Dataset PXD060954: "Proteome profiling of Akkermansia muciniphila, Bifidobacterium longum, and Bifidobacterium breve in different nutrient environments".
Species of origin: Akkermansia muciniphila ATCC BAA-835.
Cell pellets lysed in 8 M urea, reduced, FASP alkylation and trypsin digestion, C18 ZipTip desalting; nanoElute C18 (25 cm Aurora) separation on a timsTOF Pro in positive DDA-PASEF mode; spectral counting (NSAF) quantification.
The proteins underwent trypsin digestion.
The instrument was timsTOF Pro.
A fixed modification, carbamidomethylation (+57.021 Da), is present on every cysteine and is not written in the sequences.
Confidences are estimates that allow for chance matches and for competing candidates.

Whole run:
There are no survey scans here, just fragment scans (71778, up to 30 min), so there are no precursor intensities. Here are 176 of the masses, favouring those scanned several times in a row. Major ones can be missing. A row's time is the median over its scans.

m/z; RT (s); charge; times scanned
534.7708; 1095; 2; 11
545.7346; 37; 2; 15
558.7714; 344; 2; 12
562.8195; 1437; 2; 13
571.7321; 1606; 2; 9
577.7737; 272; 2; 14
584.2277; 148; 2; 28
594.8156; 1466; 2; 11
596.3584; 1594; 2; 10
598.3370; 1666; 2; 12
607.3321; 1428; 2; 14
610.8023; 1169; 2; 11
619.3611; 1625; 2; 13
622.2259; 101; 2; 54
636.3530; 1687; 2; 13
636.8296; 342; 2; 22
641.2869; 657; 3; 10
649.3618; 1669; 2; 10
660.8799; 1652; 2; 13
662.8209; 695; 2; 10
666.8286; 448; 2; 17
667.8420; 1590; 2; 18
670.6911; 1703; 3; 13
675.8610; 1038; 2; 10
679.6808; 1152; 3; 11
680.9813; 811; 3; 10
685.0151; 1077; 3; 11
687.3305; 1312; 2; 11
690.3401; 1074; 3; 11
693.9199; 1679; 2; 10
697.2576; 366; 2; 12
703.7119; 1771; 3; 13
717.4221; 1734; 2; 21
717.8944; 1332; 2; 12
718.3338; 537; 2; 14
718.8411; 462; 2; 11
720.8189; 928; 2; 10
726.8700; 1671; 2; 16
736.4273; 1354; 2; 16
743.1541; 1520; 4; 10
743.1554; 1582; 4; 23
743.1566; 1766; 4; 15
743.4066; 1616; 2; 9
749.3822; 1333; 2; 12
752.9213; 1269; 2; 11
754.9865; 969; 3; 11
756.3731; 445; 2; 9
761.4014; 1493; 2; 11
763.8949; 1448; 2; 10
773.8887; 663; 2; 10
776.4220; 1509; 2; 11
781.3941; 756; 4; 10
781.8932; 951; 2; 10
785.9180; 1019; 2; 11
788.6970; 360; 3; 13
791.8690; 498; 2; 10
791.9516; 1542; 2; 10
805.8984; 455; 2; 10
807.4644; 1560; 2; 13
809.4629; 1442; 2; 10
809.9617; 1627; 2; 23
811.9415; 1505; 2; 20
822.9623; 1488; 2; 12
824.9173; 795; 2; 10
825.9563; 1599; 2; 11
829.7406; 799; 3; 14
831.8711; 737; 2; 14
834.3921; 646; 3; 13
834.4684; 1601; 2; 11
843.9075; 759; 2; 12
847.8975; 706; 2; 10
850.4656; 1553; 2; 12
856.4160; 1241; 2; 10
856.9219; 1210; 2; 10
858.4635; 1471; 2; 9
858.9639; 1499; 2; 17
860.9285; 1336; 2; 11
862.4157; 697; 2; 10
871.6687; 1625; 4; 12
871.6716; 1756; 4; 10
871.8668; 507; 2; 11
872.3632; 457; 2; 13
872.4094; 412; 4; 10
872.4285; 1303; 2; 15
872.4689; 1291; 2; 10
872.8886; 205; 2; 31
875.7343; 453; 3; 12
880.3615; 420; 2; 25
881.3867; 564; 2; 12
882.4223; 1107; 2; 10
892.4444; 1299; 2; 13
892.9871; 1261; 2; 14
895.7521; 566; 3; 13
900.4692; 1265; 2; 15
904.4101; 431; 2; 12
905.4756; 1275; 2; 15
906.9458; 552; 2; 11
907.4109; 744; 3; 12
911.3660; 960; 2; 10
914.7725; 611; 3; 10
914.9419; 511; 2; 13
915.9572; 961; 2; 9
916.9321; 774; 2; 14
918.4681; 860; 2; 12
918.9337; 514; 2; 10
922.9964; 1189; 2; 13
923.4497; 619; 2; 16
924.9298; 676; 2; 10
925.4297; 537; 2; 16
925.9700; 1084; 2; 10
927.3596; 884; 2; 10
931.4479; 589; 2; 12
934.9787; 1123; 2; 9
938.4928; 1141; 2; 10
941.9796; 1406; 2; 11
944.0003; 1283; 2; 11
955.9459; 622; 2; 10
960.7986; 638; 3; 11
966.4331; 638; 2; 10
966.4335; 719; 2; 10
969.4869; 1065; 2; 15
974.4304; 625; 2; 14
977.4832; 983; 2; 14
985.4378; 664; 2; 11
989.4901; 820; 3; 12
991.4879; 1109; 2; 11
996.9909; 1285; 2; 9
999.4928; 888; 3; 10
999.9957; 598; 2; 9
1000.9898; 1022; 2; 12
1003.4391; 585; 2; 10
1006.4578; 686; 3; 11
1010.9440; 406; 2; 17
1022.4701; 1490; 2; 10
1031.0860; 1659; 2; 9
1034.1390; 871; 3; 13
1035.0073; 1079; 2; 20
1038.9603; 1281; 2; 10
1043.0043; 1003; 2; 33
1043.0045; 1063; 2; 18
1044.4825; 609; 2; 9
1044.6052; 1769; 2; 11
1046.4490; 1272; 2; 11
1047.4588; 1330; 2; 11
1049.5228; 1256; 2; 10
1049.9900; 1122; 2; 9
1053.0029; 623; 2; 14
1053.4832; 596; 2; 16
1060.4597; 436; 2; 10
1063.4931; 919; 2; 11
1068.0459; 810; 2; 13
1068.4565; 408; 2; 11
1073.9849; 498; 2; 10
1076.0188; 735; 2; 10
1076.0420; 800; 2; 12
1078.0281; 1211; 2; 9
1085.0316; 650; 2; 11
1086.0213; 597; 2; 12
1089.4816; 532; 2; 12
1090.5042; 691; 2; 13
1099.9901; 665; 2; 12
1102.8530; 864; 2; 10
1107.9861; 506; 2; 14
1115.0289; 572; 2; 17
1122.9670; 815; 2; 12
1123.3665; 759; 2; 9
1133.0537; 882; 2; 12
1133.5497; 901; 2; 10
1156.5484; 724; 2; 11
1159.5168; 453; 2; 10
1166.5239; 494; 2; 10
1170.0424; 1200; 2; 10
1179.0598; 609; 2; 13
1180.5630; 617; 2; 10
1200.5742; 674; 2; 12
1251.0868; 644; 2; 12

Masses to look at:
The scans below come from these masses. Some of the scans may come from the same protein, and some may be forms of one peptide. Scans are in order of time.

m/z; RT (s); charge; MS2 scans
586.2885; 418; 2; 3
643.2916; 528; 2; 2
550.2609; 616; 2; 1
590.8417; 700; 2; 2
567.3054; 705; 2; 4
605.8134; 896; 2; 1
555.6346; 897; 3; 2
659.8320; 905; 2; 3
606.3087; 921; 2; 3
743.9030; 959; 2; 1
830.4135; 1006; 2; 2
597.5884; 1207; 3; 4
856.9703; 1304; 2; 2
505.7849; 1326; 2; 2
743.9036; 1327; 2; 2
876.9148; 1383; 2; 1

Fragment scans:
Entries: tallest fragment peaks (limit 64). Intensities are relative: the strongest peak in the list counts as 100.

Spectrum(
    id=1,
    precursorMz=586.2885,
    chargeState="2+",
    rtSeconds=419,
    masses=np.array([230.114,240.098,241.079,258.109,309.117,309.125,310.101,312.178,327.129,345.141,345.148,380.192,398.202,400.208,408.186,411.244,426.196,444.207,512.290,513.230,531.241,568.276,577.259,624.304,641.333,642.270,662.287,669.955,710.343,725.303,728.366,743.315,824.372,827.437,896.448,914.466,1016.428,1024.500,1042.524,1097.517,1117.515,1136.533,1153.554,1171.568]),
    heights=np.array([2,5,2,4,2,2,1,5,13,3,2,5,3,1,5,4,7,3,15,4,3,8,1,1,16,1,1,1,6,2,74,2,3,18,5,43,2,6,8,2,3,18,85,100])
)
Hits:
1. EQSVSETVHR	0.99
Source protein: L-glutamate gamma-semialdehyde dehydrogenase (Amuc_2066, B2UPA5)
Peak labels: 230.11: a2+ | 240.10: b2-H2O+ | 241.08: b2-NH3+ | 258.11: b2+ | 312.18: y2+ | 327.13: b3-H2O+ | 345.14: b3+ | 411.24: y3+ | 426.20: b4-H2O+ | 444.21: b4+ | 512.29: y4+ | 513.23: b5-H2O+ | 531.24: b5+ | 624.30: y5-NH3+ | 641.33: y5+ | 642.27: b6-H2O+ | 728.37: y6+ | 743.32: b7-H2O+ | 827.44: y7+ | 896.45: y8-H2O+ | 914.47: y8+ | 1024.50: y9-H2O+ | 1042.52: y9+ | 1171.57: p+

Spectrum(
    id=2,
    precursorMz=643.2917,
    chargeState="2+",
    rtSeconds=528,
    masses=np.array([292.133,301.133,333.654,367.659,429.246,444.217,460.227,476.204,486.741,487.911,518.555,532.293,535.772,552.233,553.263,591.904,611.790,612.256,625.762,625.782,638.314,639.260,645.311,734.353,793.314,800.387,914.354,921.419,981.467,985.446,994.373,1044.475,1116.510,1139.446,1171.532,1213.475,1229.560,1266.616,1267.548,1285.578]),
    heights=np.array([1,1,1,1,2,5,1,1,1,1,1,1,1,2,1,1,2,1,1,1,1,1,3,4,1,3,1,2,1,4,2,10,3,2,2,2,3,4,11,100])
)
Hits:
1. GGWNHSSMGPGAK	0.85
Source protein: L-glutamate gamma-semialdehyde dehydrogenase (Amuc_2066, B2UPA5)
Peak labels: 301.13: b3+ | 429.25: y5+ | 552.23: b5+ | 639.26: b6+ | 734.35: y8+ | 914.35: b9+ | 985.45: y10+ | 994.37: b10-NH3+ | 1139.45: b12+ | 1171.53: y11+ | 1285.58: p+

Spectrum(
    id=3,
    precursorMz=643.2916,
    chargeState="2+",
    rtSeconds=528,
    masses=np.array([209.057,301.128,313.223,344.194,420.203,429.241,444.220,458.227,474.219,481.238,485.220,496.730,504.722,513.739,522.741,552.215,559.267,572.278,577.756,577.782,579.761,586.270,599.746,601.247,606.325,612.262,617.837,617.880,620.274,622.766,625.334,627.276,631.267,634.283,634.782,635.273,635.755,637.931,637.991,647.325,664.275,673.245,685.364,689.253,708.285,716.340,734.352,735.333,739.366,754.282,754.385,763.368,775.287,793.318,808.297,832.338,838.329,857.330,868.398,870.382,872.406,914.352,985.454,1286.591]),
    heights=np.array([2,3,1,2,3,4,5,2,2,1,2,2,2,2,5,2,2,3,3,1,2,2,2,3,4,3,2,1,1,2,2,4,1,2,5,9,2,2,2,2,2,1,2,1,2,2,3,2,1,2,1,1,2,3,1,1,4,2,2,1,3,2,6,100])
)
The same precursor as scan 2 and at about the same time. Shared peaks include that scan's b3+, b9+, y5+, y8+ and y10+.
Hits:
1. GGWNHSSMGPGAK	0.75
Source protein: L-glutamate gamma-semialdehyde dehydrogenase (Amuc_2066, B2UPA5), if the peptide is right
Peak labels: 301.13: b3+ | 429.24: y5+ | 577.76: y11-NH3++ | 586.27: y11++ | 634.28: p-H2O++ | 634.78: p-NH3++ | 647.33: y7+ | 708.29: b7-H2O+ | 716.34: y8-H2O+ | 734.35: y8+ | 857.33: b8+ | 914.35: b9+ | 985.45: y10+

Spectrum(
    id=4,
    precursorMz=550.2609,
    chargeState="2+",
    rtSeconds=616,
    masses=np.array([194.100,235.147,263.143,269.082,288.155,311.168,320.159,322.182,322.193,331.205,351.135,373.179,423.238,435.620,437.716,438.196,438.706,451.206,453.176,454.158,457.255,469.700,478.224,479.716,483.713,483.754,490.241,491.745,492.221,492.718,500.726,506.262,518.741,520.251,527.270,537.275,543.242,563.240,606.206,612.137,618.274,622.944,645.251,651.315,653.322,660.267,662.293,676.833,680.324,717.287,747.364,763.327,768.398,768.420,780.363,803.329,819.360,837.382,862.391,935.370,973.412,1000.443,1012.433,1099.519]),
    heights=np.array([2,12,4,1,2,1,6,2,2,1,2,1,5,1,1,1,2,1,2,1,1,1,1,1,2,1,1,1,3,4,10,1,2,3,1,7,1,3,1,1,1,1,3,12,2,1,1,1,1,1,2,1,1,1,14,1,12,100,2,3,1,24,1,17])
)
Hits:
1. VYGENNTFR	0.99
Source protein: L-glutamate gamma-semialdehyde dehydrogenase (Amuc_2066, B2UPA5)
Peak labels: 235.15: a2+ | 263.14: b2+ | 320.16: b3+ | 322.18: y2+ | 423.24: y3+ | 492.22: y8-NH3++ | 500.73: y8++ | 520.25: y4-NH3+ | 537.28: y4+ | 563.24: b5+ | 651.32: y5+ | 660.27: b6-NH3+ | 763.33: y6-NH3+ | 780.36: y6+ | 819.36: y7-H2O+ | 837.38: y7+ | 1000.44: y8+ | 1099.52: p+

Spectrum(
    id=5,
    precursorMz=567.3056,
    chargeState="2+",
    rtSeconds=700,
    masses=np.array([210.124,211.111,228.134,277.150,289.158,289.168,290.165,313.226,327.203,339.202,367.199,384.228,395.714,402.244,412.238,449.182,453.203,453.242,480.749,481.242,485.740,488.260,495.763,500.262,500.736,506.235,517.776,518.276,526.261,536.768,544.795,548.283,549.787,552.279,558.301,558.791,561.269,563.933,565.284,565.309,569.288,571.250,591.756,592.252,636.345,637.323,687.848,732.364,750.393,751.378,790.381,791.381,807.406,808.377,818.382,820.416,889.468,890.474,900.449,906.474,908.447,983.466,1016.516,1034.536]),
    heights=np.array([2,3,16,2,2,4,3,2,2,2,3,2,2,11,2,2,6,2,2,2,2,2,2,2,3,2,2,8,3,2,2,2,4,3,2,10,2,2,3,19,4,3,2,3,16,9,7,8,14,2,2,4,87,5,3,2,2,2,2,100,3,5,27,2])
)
Hits:
1. VQVGNAYINR	0.99
Source protein: L-glutamate gamma-semialdehyde dehydrogenase (Amuc_2066, B2UPA5)
Peak labels: 210.12: b2-H2O+ | 211.11: b2-NH3+ | 228.13: b2+ | 289.16: y2+ | 327.20: b3+ | 367.20: b4-NH3+ | 384.23: b4+ | 402.24: y3+ | 481.24: b5-NH3+ | 517.78: y9++ | 548.28: y4-NH3+ | 552.28: b6-NH3+ | 558.30: p-H2O++ | 558.79: p-NH3++ | 565.31: y4+ | 636.35: y5+ | 732.36: b7+ | 750.39: y6+ | 790.38: y7-NH3+ | 807.41: y7+ | 906.47: y8+ | 1034.54: y9+

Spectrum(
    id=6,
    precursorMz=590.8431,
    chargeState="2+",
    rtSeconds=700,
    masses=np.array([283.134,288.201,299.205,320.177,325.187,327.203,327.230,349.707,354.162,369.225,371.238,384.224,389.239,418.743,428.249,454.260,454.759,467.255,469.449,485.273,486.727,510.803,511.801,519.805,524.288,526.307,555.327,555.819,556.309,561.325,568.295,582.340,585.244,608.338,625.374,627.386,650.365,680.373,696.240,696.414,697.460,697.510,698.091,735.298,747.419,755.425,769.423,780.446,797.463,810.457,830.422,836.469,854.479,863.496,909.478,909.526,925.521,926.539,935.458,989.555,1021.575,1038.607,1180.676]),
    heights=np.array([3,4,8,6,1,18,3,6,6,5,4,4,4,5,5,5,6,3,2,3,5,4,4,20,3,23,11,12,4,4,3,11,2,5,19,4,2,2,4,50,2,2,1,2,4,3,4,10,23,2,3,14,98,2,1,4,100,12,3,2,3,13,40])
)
Hits:
1. AALAGTAVHTLR	0.99
Source protein: Acyl-CoA synthetase (AMP-forming)/AMP-acid ligase II-like protein (Amuc_2161, B2UPU0)
Peak labels: 288.20: y2+ | 299.21: a4+ | 327.20: b4+ | 371.24: y3-H2O+ | 384.22: b5+ | 418.74: y8-H2O++ | 454.26: y9-H2O++ | 467.26: b6-H2O+ | 485.27: b6+ | 510.80: y10-H2O++ | 519.81: y10++ | 526.31: y4+ | 555.33: y11++ | 556.31: b7+ | 625.37: y5+ | 696.41: y6+ | 780.45: y7-NH3+ | 797.46: y7+ | 836.47: y8-H2O+ | 854.48: y8+ | 925.52: y9+ | 1021.58: y10-NH3+ | 1038.61: y10+ | 1180.68: p+

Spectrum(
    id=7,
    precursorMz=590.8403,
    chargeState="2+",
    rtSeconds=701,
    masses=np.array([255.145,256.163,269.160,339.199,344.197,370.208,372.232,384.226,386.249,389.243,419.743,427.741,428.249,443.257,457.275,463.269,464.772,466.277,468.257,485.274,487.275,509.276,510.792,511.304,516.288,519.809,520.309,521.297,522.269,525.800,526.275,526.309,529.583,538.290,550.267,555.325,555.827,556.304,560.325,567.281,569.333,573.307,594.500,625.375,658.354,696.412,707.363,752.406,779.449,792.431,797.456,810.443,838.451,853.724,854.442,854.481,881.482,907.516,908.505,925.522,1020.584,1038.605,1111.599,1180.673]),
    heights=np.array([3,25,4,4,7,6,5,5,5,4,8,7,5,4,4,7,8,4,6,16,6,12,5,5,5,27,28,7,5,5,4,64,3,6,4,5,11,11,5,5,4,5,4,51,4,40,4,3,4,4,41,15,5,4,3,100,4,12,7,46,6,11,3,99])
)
The same precursor as scan 6 and at about the same time. The peaks in common include that scan's y5+, y6+, y7+, y8+, y9+, y10+, y10++ and y11++.
Hits:
1. AALAGTAVHTLR	0.99
Source protein: Acyl-CoA synthetase (AMP-forming)/AMP-acid ligase II-like protein (Amuc_2161, B2UPU0)
Peak labels: 256.16: b3+ | 384.23: b5+ | 427.74: y8++ | 457.28: a6+ | 463.27: y9++ | 485.27: b6+ | 509.28: y4-NH3+ | 510.79: y10-H2O++ | 519.81: y10++ | 520.31: y10++ isotope | 526.31: y4+ | 538.29: b7-H2O+ | 555.33: y11++ | 556.30: b7+ | 625.38: y5+ | 696.41: y6+ | 779.45: y7-H2O+ | 792.43: b9+ | 797.46: y7+ | 854.48: y8+ | 907.52: y9-H2O+ | 908.51: y9-NH3+ | 925.52: y9+ | 1020.58: y10-H2O+ | 1038.61: y10+ | 1180.67: p+

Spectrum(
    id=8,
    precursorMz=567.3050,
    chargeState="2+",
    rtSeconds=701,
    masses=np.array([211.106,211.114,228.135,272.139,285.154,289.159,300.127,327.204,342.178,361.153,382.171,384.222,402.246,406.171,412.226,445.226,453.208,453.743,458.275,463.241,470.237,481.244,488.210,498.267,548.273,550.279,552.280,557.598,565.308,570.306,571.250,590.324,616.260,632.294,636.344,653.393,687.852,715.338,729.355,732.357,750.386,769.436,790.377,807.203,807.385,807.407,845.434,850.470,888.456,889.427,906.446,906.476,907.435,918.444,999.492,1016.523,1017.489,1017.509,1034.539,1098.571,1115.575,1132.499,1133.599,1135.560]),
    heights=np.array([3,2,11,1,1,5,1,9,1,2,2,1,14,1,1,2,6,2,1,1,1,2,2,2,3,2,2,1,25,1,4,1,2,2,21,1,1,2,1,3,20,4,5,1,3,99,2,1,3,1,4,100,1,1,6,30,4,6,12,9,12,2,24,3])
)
Same precursor as scan 5 and at about the same time. Recurring here: that scan's y2+, y3+, y4+, y5+, y6+, y7+, y8+ and y9+.
Hits:
1. VQVGNAYINR	0.99
Source protein: L-glutamate gamma-semialdehyde dehydrogenase (Amuc_2066, B2UPA5)
Peak labels: 211.11: b2-NH3+ | 228.14: b2+ | 272.14: y2-NH3+ | 285.15: int QVG | 289.16: y2+ | 327.20: b3+ | 342.18: int VGNA | 384.22: b4+ | 402.25: y3+ | 406.17: int GNAY | 445.23: y8-NH3++ | 453.74: y8++ | 481.24: b5-NH3+ | 498.27: b5+ | 548.27: y4-NH3+ | 552.28: b6-NH3+ | 565.31: y4+ | 636.34: y5+ | 715.34: b7-NH3+ | 732.36: b7+ | 750.39: y6+ | 790.38: y7-NH3+ | 807.41: y7+ | 906.48: y8+ | 1017.51: y9-NH3+ | 1034.54: y9+ | 1133.60: p+

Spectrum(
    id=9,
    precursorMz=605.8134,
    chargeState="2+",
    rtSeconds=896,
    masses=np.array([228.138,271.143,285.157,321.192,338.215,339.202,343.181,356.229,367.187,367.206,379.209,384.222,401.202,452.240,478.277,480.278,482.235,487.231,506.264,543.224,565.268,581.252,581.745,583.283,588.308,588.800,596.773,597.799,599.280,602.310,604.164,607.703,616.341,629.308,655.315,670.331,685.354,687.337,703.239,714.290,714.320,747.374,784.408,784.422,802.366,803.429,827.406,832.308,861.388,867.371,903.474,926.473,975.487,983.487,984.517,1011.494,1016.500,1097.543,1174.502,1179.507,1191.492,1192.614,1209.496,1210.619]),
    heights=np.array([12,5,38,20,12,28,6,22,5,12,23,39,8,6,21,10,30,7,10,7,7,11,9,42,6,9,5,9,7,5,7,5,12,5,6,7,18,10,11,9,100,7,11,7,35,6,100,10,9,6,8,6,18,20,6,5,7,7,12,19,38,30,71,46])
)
Hits:
1. LNGVIMTGSYR	0.99
Source protein: L-glutamate gamma-semialdehyde dehydrogenase (Amuc_2066, B2UPA5)
Peak labels: 228.14: b2+ | 285.16: b3+ | 356.23: a4+ | 384.22: b4+ | 480.28: b5-NH3+ | 482.24: y4+ | 565.27: y5-H2O+ | 583.28: y5+ | 714.32: y6+ | 827.41: y7+ | 926.47: y8+ | 983.49: y9+ | 1097.54: y10+ | 1210.62: p+

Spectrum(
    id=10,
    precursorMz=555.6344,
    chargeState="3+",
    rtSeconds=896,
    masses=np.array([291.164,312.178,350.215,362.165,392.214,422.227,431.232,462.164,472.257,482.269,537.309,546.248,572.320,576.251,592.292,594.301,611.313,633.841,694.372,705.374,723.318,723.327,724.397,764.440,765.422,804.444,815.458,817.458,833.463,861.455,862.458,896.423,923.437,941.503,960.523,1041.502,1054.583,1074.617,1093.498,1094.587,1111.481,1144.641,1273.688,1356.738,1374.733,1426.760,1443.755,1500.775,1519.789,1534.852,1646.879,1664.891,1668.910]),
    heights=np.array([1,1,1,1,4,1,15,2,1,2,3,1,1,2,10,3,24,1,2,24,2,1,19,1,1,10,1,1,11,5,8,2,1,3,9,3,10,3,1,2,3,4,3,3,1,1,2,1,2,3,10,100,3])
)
Hits:
1. ELRPDLHVLAETSGK	0.99
Source protein: L-glutamate gamma-semialdehyde dehydrogenase (Amuc_2066, B2UPA5)
Peak labels: 291.16: y3+ | 392.21: y4+ | 422.23: b7-H2O++ | 431.23: b7++ | 472.26: b8-NH3++ | 482.27: int LRPD | 537.31: b9++ | 592.29: y6+ | 611.31: b5+ | 633.84: y12++ | 705.37: y7+ | 724.40: b6+ | 804.44: y8+ | 833.46: a7+ | 861.46: b7+ | 941.50: y9+ | 960.52: b8+ | 1054.58: y10+ | 1144.64: b10+ | 1273.69: b11+ | 1374.73: b12+ | 1443.76: b13-H2O+ | 1500.78: b14-H2O+ | 1664.89: p+

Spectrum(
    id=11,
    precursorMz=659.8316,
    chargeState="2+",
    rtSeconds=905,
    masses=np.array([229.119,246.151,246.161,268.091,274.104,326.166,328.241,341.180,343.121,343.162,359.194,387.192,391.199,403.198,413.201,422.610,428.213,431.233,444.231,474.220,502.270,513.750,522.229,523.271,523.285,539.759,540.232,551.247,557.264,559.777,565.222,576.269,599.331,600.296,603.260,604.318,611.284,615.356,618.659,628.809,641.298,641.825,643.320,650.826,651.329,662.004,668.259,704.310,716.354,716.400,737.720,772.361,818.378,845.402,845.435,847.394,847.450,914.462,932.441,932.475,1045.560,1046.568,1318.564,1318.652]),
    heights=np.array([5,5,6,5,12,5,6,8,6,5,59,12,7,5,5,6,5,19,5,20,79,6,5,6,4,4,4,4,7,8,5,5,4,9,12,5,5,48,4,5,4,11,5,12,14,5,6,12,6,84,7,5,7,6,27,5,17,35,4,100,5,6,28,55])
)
Hits:
1. GTDISETLANAAR	0.99
Source protein: L-glutamate gamma-semialdehyde dehydrogenase (Amuc_2066, B2UPA5)
Peak labels: 229.12: int DI | 274.10: b3+ | 359.19: a4+ | 387.19: b4+ | 431.23: y4+ | 474.22: b5+ | 502.27: y5+ | 523.29: y10++ | 603.26: b6+ | 615.36: y6+ | 650.83: p-H2O++ | 651.33: p-NH3++ | 704.31: b7+ | 716.40: y7+ | 845.44: y8+ | 914.46: y9-H2O+ | 932.48: y9+ | 1045.56: y10+ | 1046.57: y10+ isotope | 1318.65: p+

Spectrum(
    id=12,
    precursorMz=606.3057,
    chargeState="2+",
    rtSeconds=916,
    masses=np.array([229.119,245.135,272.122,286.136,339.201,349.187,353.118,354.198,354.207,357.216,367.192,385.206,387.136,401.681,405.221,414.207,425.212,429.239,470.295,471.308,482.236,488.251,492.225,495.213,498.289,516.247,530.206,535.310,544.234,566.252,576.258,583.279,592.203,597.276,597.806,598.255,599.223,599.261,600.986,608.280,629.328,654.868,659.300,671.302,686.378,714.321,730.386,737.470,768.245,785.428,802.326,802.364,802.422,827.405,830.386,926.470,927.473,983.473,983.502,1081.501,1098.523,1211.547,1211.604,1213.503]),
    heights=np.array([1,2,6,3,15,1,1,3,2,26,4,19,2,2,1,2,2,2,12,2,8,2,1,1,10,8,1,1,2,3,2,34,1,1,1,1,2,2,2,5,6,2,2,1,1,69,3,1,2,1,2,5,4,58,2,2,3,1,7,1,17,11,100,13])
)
Relative to scan 9, this peptide measures about 0.98 Da heavier. Recurring here: that scan's y4+, y5+, y6+, y7+, y8+ and y9+. Moved by the same mass: scan 9's b2+ to 229.12, b3+ to 286.14, b4+ to 385.21, y10+ to 1098.52.
Hits:
1. LN[+0.9840]GVIMTGSYR	0.99
Source protein: L-glutamate gamma-semialdehyde dehydrogenase (Amuc_2066, B2UPA5)
Peak labels: 229.12: b2+ | 272.12: int N[+0.9840]GV | 286.14: b3+ | 367.19: b4-H2O+ | 385.21: b4+ | 414.21: y7++ | 425.21: y3+ | 470.30: a5+ | 482.24: y4+ | 498.29: b5+ | 566.25: y5-NH3+ | 583.28: y5+ | 629.33: b6+ | 714.32: y6+ | 730.39: b7+ | 827.41: y7+ | 926.47: y8+ | 983.50: y9+ | 1081.50: y10-NH3+ | 1098.52: y10+ | 1211.60: p+

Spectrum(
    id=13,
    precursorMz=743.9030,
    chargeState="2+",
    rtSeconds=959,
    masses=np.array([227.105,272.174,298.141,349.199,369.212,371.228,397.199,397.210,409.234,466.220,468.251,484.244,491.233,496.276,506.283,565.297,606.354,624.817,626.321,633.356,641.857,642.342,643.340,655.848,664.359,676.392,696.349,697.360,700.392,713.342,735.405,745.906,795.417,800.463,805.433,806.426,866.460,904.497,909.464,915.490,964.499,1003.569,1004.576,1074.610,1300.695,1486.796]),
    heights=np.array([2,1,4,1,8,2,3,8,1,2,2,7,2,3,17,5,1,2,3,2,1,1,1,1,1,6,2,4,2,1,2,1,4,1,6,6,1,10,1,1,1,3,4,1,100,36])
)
Hits:
1. SVPEAVVEAVPHPR	0.99
Source protein: Acyl-CoA synthetase (AMP-forming)/AMP-acid ligase II-like protein (Amuc_2161, B2UPU0)
Peak labels: 227.11: int PE | 272.17: y2+ | 298.14: int PEA | 397.21: int VPEA | 409.23: y3+ | 484.24: b5+ | 496.28: int PEAVV | 506.28: y4+ | 565.30: b6-H2O+ | 641.86: y12-H2O++ | 642.34: y12-NH3++ | 664.36: b7-H2O+ | 676.39: y6+ | 700.39: y13++ | 735.41: p-NH3++ | 805.43: y7+ | 904.50: y8+ | 1003.57: y9+ | 1004.58: y9+ isotope | 1074.61: y10+ | 1300.70: y12+

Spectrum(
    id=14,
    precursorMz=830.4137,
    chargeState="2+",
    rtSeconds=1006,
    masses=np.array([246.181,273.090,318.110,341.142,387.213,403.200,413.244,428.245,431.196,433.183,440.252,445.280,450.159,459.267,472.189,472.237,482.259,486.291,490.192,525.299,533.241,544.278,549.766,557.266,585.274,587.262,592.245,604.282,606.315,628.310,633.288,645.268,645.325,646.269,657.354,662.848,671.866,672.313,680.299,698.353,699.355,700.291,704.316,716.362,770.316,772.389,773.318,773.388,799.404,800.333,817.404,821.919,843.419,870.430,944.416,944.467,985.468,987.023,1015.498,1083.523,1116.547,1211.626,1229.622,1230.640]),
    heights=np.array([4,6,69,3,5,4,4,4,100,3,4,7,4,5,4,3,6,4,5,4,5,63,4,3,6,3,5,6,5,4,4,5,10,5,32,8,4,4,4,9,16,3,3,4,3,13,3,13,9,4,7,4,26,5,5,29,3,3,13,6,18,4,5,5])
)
Hits:
1. DAMIITATADPDQAVK	0.99
Source protein: L-glutamate gamma-semialdehyde dehydrogenase (Amuc_2066, B2UPA5)
Peak labels: 246.18: y2+ | 318.11: b3+ | 341.14: int PDQ | 403.20: a4+ | 428.25: y4-NH3+ | 431.20: b4+ | 445.28: y4+ | 544.28: b5+ | 549.77: y11-H2O++ | 606.32: y12-H2O++ | 645.33: b6+ | 657.35: y6+ | 662.85: y13-H2O++ | 671.87: y13++ | 698.35: b7-H2O+ | 716.36: b7+ | 772.39: y7+ | 773.39: y7+ isotope | 799.40: b8-H2O+ | 817.40: b8+ | 843.42: y8+ | 870.43: b9-H2O+ | 944.47: y9+ | 985.47: b10-H2O+ | 1015.50: y10+ | 1116.55: y11+ | 1211.63: y12-H2O+ | 1229.62: y12+

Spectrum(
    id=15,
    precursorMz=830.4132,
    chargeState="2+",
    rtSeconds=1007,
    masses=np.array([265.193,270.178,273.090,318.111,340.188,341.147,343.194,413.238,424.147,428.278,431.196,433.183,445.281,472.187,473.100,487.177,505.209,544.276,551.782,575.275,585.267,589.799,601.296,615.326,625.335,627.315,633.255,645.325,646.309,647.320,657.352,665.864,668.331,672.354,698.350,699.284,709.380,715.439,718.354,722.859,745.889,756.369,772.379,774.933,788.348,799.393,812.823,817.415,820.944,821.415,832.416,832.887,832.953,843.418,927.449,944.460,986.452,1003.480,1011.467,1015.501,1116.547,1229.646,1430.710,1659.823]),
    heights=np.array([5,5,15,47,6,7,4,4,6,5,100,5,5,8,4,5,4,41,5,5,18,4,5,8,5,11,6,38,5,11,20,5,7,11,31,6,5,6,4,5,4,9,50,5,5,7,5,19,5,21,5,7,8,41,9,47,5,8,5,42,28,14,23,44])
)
Same precursor as scan 14 and at about the same time. Recurring here: that scan's y4+, y6+, y7+, y8+, y9+, y10+, y11+ and y12+.
Hits:
1. DAMIITATADPDQAVK	0.99
Source protein: L-glutamate gamma-semialdehyde dehydrogenase (Amuc_2066, B2UPA5)
Peak labels: 318.11: b3+ | 341.15: int PDQ | 431.20: b4+ | 445.28: y4+ | 544.28: b5+ | 615.33: y12++ | 627.32: b6-H2O+ | 645.33: b6+ | 657.35: y6+ | 698.35: b7-H2O+ | 772.38: y7+ | 799.39: b8-H2O+ | 817.42: b8+ | 821.42: p-H2O++ | 843.42: y8+ | 927.45: y9-NH3+ | 944.46: y9+ | 1003.48: b10+ | 1015.50: y10+ | 1116.55: y11+ | 1229.65: y12+ | 1659.82: p+

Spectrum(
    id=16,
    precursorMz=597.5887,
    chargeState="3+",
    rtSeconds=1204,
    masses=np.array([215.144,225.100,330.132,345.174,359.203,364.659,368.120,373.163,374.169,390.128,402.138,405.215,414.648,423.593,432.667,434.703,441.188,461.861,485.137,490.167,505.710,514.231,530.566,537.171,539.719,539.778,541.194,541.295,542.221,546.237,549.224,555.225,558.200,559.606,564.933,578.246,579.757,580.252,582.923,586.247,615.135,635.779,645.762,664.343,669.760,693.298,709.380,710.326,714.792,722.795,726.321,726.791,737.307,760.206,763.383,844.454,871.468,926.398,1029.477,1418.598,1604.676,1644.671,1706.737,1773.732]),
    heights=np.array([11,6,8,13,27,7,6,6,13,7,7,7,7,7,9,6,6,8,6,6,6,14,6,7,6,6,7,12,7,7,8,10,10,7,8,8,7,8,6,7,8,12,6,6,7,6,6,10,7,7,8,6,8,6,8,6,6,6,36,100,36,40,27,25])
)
Hits:
1. WWMEEFGVDHDPSR	0.90
Source protein: L-glutamate gamma-semialdehyde dehydrogenase (Amuc_2066, B2UPA5)
Peak labels: 345.17: a2+ | 359.20: y3+ | 368.12: int DHD | 373.16: b2+ | 579.76: y10++ | 635.78: y11-NH3++ | 726.32: y6+ | 1029.48: y9+ | 1418.60: y12+ | 1604.68: y13+

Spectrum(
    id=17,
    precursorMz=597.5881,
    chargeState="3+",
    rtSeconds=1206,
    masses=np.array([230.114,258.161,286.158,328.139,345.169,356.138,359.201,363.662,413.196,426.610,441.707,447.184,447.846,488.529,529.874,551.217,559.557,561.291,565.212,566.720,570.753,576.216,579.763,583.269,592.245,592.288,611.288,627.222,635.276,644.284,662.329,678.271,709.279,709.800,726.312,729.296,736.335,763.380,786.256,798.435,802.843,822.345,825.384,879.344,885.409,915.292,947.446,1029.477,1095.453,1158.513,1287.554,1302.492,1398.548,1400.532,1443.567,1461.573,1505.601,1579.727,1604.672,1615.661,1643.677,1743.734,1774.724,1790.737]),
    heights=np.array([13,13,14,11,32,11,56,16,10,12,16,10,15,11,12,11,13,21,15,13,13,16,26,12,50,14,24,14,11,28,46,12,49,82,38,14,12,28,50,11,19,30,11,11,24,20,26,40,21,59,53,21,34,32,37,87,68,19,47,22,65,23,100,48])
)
The same precursor as scan 16 and at about the same time. The peaks in common include scan 16's y3+, y6+, y9+, y10++ and y13+.
Hits:
1. WWMEEFGVDHDPSR	0.99
Source protein: L-glutamate gamma-semialdehyde dehydrogenase (Amuc_2066, B2UPA5)
Peak labels: 345.17: a2+ | 359.20: y3+ | 363.66: y6++ | 413.20: y7++ | 441.71: y8++ | 570.75: y10-H2O++ | 576.22: int WMEE | 579.76: y10++ | 611.29: y5+ | 635.28: y11-H2O++ | 644.28: y11++ | 709.28: y6-NH3+ | 709.80: y12++ | 726.31: y6+ | 802.84: y13++ | 825.38: y7+ | 1029.48: y9+ | 1158.51: y10+ | 1287.55: y11+ | 1604.67: y13+

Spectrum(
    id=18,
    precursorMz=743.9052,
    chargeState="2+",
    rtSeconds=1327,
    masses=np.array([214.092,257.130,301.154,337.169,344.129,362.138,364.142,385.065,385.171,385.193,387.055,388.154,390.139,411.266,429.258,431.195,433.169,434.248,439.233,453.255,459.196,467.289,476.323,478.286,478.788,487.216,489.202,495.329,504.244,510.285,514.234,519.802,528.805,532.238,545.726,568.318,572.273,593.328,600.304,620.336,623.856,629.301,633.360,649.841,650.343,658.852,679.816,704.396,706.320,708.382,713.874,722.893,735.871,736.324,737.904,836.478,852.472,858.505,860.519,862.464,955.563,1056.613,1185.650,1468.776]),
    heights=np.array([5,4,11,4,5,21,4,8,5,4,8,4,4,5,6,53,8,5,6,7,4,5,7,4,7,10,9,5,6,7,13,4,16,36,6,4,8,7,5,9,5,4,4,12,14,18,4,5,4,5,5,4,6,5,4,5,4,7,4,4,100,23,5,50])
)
Hits:
1. AVMETPIPLTVMGK	0.99
Source protein: Acyl-CoA synthetase (AMP-forming)/AMP-acid ligase II-like protein (Amuc_2161, B2UPU0)
Peak labels: 344.13: int MET-H2O | 362.14: int MET | 431.20: b4+ | 434.25: y4+ | 478.29: y9++ | 504.24: a5+ | 514.23: b5-H2O+ | 519.80: y10-H2O++ | 528.81: y10++ | 532.24: b5+ | 593.33: y11++ | 629.30: b6+ | 649.84: y12-H2O++ | 650.34: y12-NH3++ | 658.85: y12++ | 708.38: y13++ | 858.51: y8+ | 955.56: y9+ | 1056.61: y10+ | 1185.65: y11+

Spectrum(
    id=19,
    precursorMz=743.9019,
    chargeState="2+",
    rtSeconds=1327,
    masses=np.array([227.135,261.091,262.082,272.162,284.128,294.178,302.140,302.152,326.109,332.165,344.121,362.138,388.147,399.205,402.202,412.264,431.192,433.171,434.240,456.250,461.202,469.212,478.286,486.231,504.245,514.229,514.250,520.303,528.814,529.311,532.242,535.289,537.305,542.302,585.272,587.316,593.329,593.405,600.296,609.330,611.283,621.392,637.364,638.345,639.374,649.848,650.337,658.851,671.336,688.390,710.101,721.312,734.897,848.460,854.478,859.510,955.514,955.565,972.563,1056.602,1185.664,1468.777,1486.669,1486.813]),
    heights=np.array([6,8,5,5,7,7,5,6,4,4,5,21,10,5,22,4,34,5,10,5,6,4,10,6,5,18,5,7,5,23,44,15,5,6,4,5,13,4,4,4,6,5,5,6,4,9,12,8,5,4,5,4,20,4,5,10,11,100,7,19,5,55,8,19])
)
Same precursor as scan 18 and at about the same time. Shared peaks include scan 18's y4+, y9+, y9++, y10+, y10++, y11+, y11++ and y12++.
Hits:
1. AVMETPIPLTVMGK	0.90
Source protein: Acyl-CoA synthetase (AMP-forming)/AMP-acid ligase II-like protein (Amuc_2161, B2UPU0)
Peak labels: 261.09: int ME | 302.15: b3+ | 332.17: int TVM | 362.14: int MET | 431.19: b4+ | 434.24: y4+ | 461.20: int VMET | 478.29: y9++ | 504.25: a5+ | 514.23: b5-H2O+ | 520.30: y10-NH3++ | 528.81: y10++ | 532.24: b5+ | 535.29: y5+ | 542.30: int PLTVM | 593.33: y11++ | 611.28: b6-H2O+ | 621.39: int PIPLTV | 649.85: y12-H2O++ | 650.34: y12-NH3++ | 658.85: y12++ | 734.90: p-H2O++ | 955.57: y9+ | 1056.60: y10+ | 1185.66: y11+

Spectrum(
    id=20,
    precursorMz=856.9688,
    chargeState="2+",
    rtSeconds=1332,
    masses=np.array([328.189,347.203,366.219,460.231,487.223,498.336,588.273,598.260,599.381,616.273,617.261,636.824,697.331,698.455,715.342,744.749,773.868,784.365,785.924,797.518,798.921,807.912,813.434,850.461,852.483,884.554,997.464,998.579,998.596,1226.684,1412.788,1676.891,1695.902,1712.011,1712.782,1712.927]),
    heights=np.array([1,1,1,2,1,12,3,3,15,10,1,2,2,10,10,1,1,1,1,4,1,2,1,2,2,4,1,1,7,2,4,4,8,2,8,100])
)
Hits:
1. VGGSWEVNSVVTPLIR	0.99
Source protein: L-glutamate gamma-semialdehyde dehydrogenase (Amuc_2066, B2UPA5)
Peak labels: 487.22: b5+ | 498.34: y4+ | 588.27: a6+ | 598.26: b6-H2O+ | 599.38: y5+ | 616.27: b6+ | 697.33: b7-H2O+ | 698.46: y6+ | 715.34: b7+ | 797.52: y7+ | 798.92: y15-NH3++ | 884.55: y8+ | 997.46: b10-H2O+ | 998.60: y9+ | 1412.79: y12+ | 1712.93: p+

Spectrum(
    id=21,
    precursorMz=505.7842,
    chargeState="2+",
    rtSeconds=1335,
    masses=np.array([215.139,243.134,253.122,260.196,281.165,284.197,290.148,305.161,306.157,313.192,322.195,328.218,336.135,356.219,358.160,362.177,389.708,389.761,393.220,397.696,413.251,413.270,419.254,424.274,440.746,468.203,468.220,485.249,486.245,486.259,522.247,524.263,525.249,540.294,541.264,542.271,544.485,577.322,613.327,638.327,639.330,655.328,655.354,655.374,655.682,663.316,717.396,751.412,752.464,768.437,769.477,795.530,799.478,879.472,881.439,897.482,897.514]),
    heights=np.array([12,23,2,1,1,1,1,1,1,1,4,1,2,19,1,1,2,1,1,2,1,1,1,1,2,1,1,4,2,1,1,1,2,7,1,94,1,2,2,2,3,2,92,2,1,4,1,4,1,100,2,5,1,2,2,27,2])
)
Hits:
1. LELLGYFR	0.99
Source protein: L-glutamate gamma-semialdehyde dehydrogenase (Amuc_2066, B2UPA5)
Peak labels: 215.14: a2+ | 243.13: b2+ | 284.20: int LLG | 305.16: y2-NH3+ | 356.22: b3+ | 468.22: y3-NH3+ | 485.25: y3+ | 524.26: y4-H2O+ | 525.25: y4-NH3+ | 542.27: y4+ | 638.33: y5-NH3+ | 655.35: y5+ | 751.41: y6-NH3+ | 768.44: y6+ | 879.47: y7-H2O+ | 897.48: y7+

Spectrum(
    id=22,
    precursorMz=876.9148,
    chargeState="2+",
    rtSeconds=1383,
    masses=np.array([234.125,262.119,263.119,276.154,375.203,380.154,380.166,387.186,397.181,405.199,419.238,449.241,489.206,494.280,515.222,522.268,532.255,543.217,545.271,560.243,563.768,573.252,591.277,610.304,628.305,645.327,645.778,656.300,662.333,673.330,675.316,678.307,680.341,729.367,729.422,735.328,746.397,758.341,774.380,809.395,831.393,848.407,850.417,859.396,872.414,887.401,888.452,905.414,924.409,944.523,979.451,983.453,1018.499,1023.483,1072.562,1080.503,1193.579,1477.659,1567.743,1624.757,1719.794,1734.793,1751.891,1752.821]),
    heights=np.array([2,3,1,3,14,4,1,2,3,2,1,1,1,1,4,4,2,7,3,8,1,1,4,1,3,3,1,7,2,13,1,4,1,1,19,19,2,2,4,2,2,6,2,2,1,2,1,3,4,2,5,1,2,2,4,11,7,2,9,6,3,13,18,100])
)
Hits:
1. AGGPNYLTMLGSWEEK	0.99
Source protein: L-glutamate gamma-semialdehyde dehydrogenase (Amuc_2066, B2UPA5)
Peak labels: 276.15: y2+ | 380.15: b5-NH3+ | 387.19: y3-H2O+ | 397.18: b5+ | 405.20: y3+ | 543.22: b6-NH3+ | 560.24: b6+ | 591.28: y4+ | 656.30: b7-NH3+ | 673.33: b7+ | 678.31: y5+ | 735.33: y6+ | 774.38: b8+ | 831.39: y7-NH3+ | 848.41: y7+ | 887.40: b9-H2O+ | 905.41: b9+ | 979.45: y8+ | 1018.50: b10+ | 1080.50: y9+ | 1193.58: y10+ | 1477.66: b14+ | 1567.74: y13+ | 1624.76: y14+ | 1752.82: p+

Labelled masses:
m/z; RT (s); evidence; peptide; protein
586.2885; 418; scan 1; EQSVSETVHR; L-glutamate gamma-semialdehyde dehydrogenase (B2UPA5)
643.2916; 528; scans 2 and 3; GGWNHSSMGPGAK; L-glutamate gamma-semialdehyde dehydrogenase (B2UPA5)
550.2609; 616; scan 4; VYGENNTFR; L-glutamate gamma-semialdehyde dehydrogenase (B2UPA5)
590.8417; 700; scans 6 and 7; AALAGTAVHTLR; Acyl-CoA synthetase (AMP-forming)/AMP-acid ligase II-like protein (B2UPU0)
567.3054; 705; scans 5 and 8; VQVGNAYINR; L-glutamate gamma-semialdehyde dehydrogenase (B2UPA5)
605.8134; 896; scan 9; LNGVIMTGSYR; L-glutamate gamma-semialdehyde dehydrogenase (B2UPA5)
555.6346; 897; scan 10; ELRPDLHVLAETSGK; L-glutamate gamma-semialdehyde dehydrogenase (B2UPA5)
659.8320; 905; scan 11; GTDISETLANAAR; L-glutamate gamma-semialdehyde dehydrogenase (B2UPA5)
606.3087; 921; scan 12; LN[+0.9840]GVIMTGSYR; L-glutamate gamma-semialdehyde dehydrogenase (B2UPA5)
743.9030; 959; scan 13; SVPEAVVEAVPHPR; Acyl-CoA synthetase (AMP-forming)/AMP-acid ligase II-like protein (B2UPU0)
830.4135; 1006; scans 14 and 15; DAMIITATADPDQAVK; L-glutamate gamma-semialdehyde dehydrogenase (B2UPA5)
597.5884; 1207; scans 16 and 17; WWMEEFGVDHDPSR; L-glutamate gamma-semialdehyde dehydrogenase (B2UPA5)
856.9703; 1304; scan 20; VGGSWEVNSVVTPLIR; L-glutamate gamma-semialdehyde dehydrogenase (B2UPA5)
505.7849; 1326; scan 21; LELLGYFR; L-glutamate gamma-semialdehyde dehydrogenase (B2UPA5)
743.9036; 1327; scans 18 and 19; AVMETPIPLTVMGK; Acyl-CoA synthetase (AMP-forming)/AMP-acid ligase II-like protein (B2UPU0)
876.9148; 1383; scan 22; AGGPNYLTMLGSWEEK; L-glutamate gamma-semialdehyde dehydrogenase (B2UPA5)

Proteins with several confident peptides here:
- Scans 1, 2, 4, 5, 8, 9, 10, 11, 12, 14, 15, 16, 17, 20, 21 and 22: 12 peptides of L-glutamate gamma-semialdehyde dehydrogenase (Amuc_2066, B2UPA5). These scans cover residues 735-745, 752-782, 827-842, 940-949, 962-990, 1031-1053, 1131-1143 and 1160-1177 of its 1193 residues. Scan 3 may belong here too.
- Scans 6, 7, 13, 18 and 19: 3 peptides of Acyl-CoA synthetase (AMP-forming)/AMP-acid ligase II-like protein (Amuc_2161, B2UPU0). These scans cover residues 102-113, 295-308 and 342-355 of its 376 residues.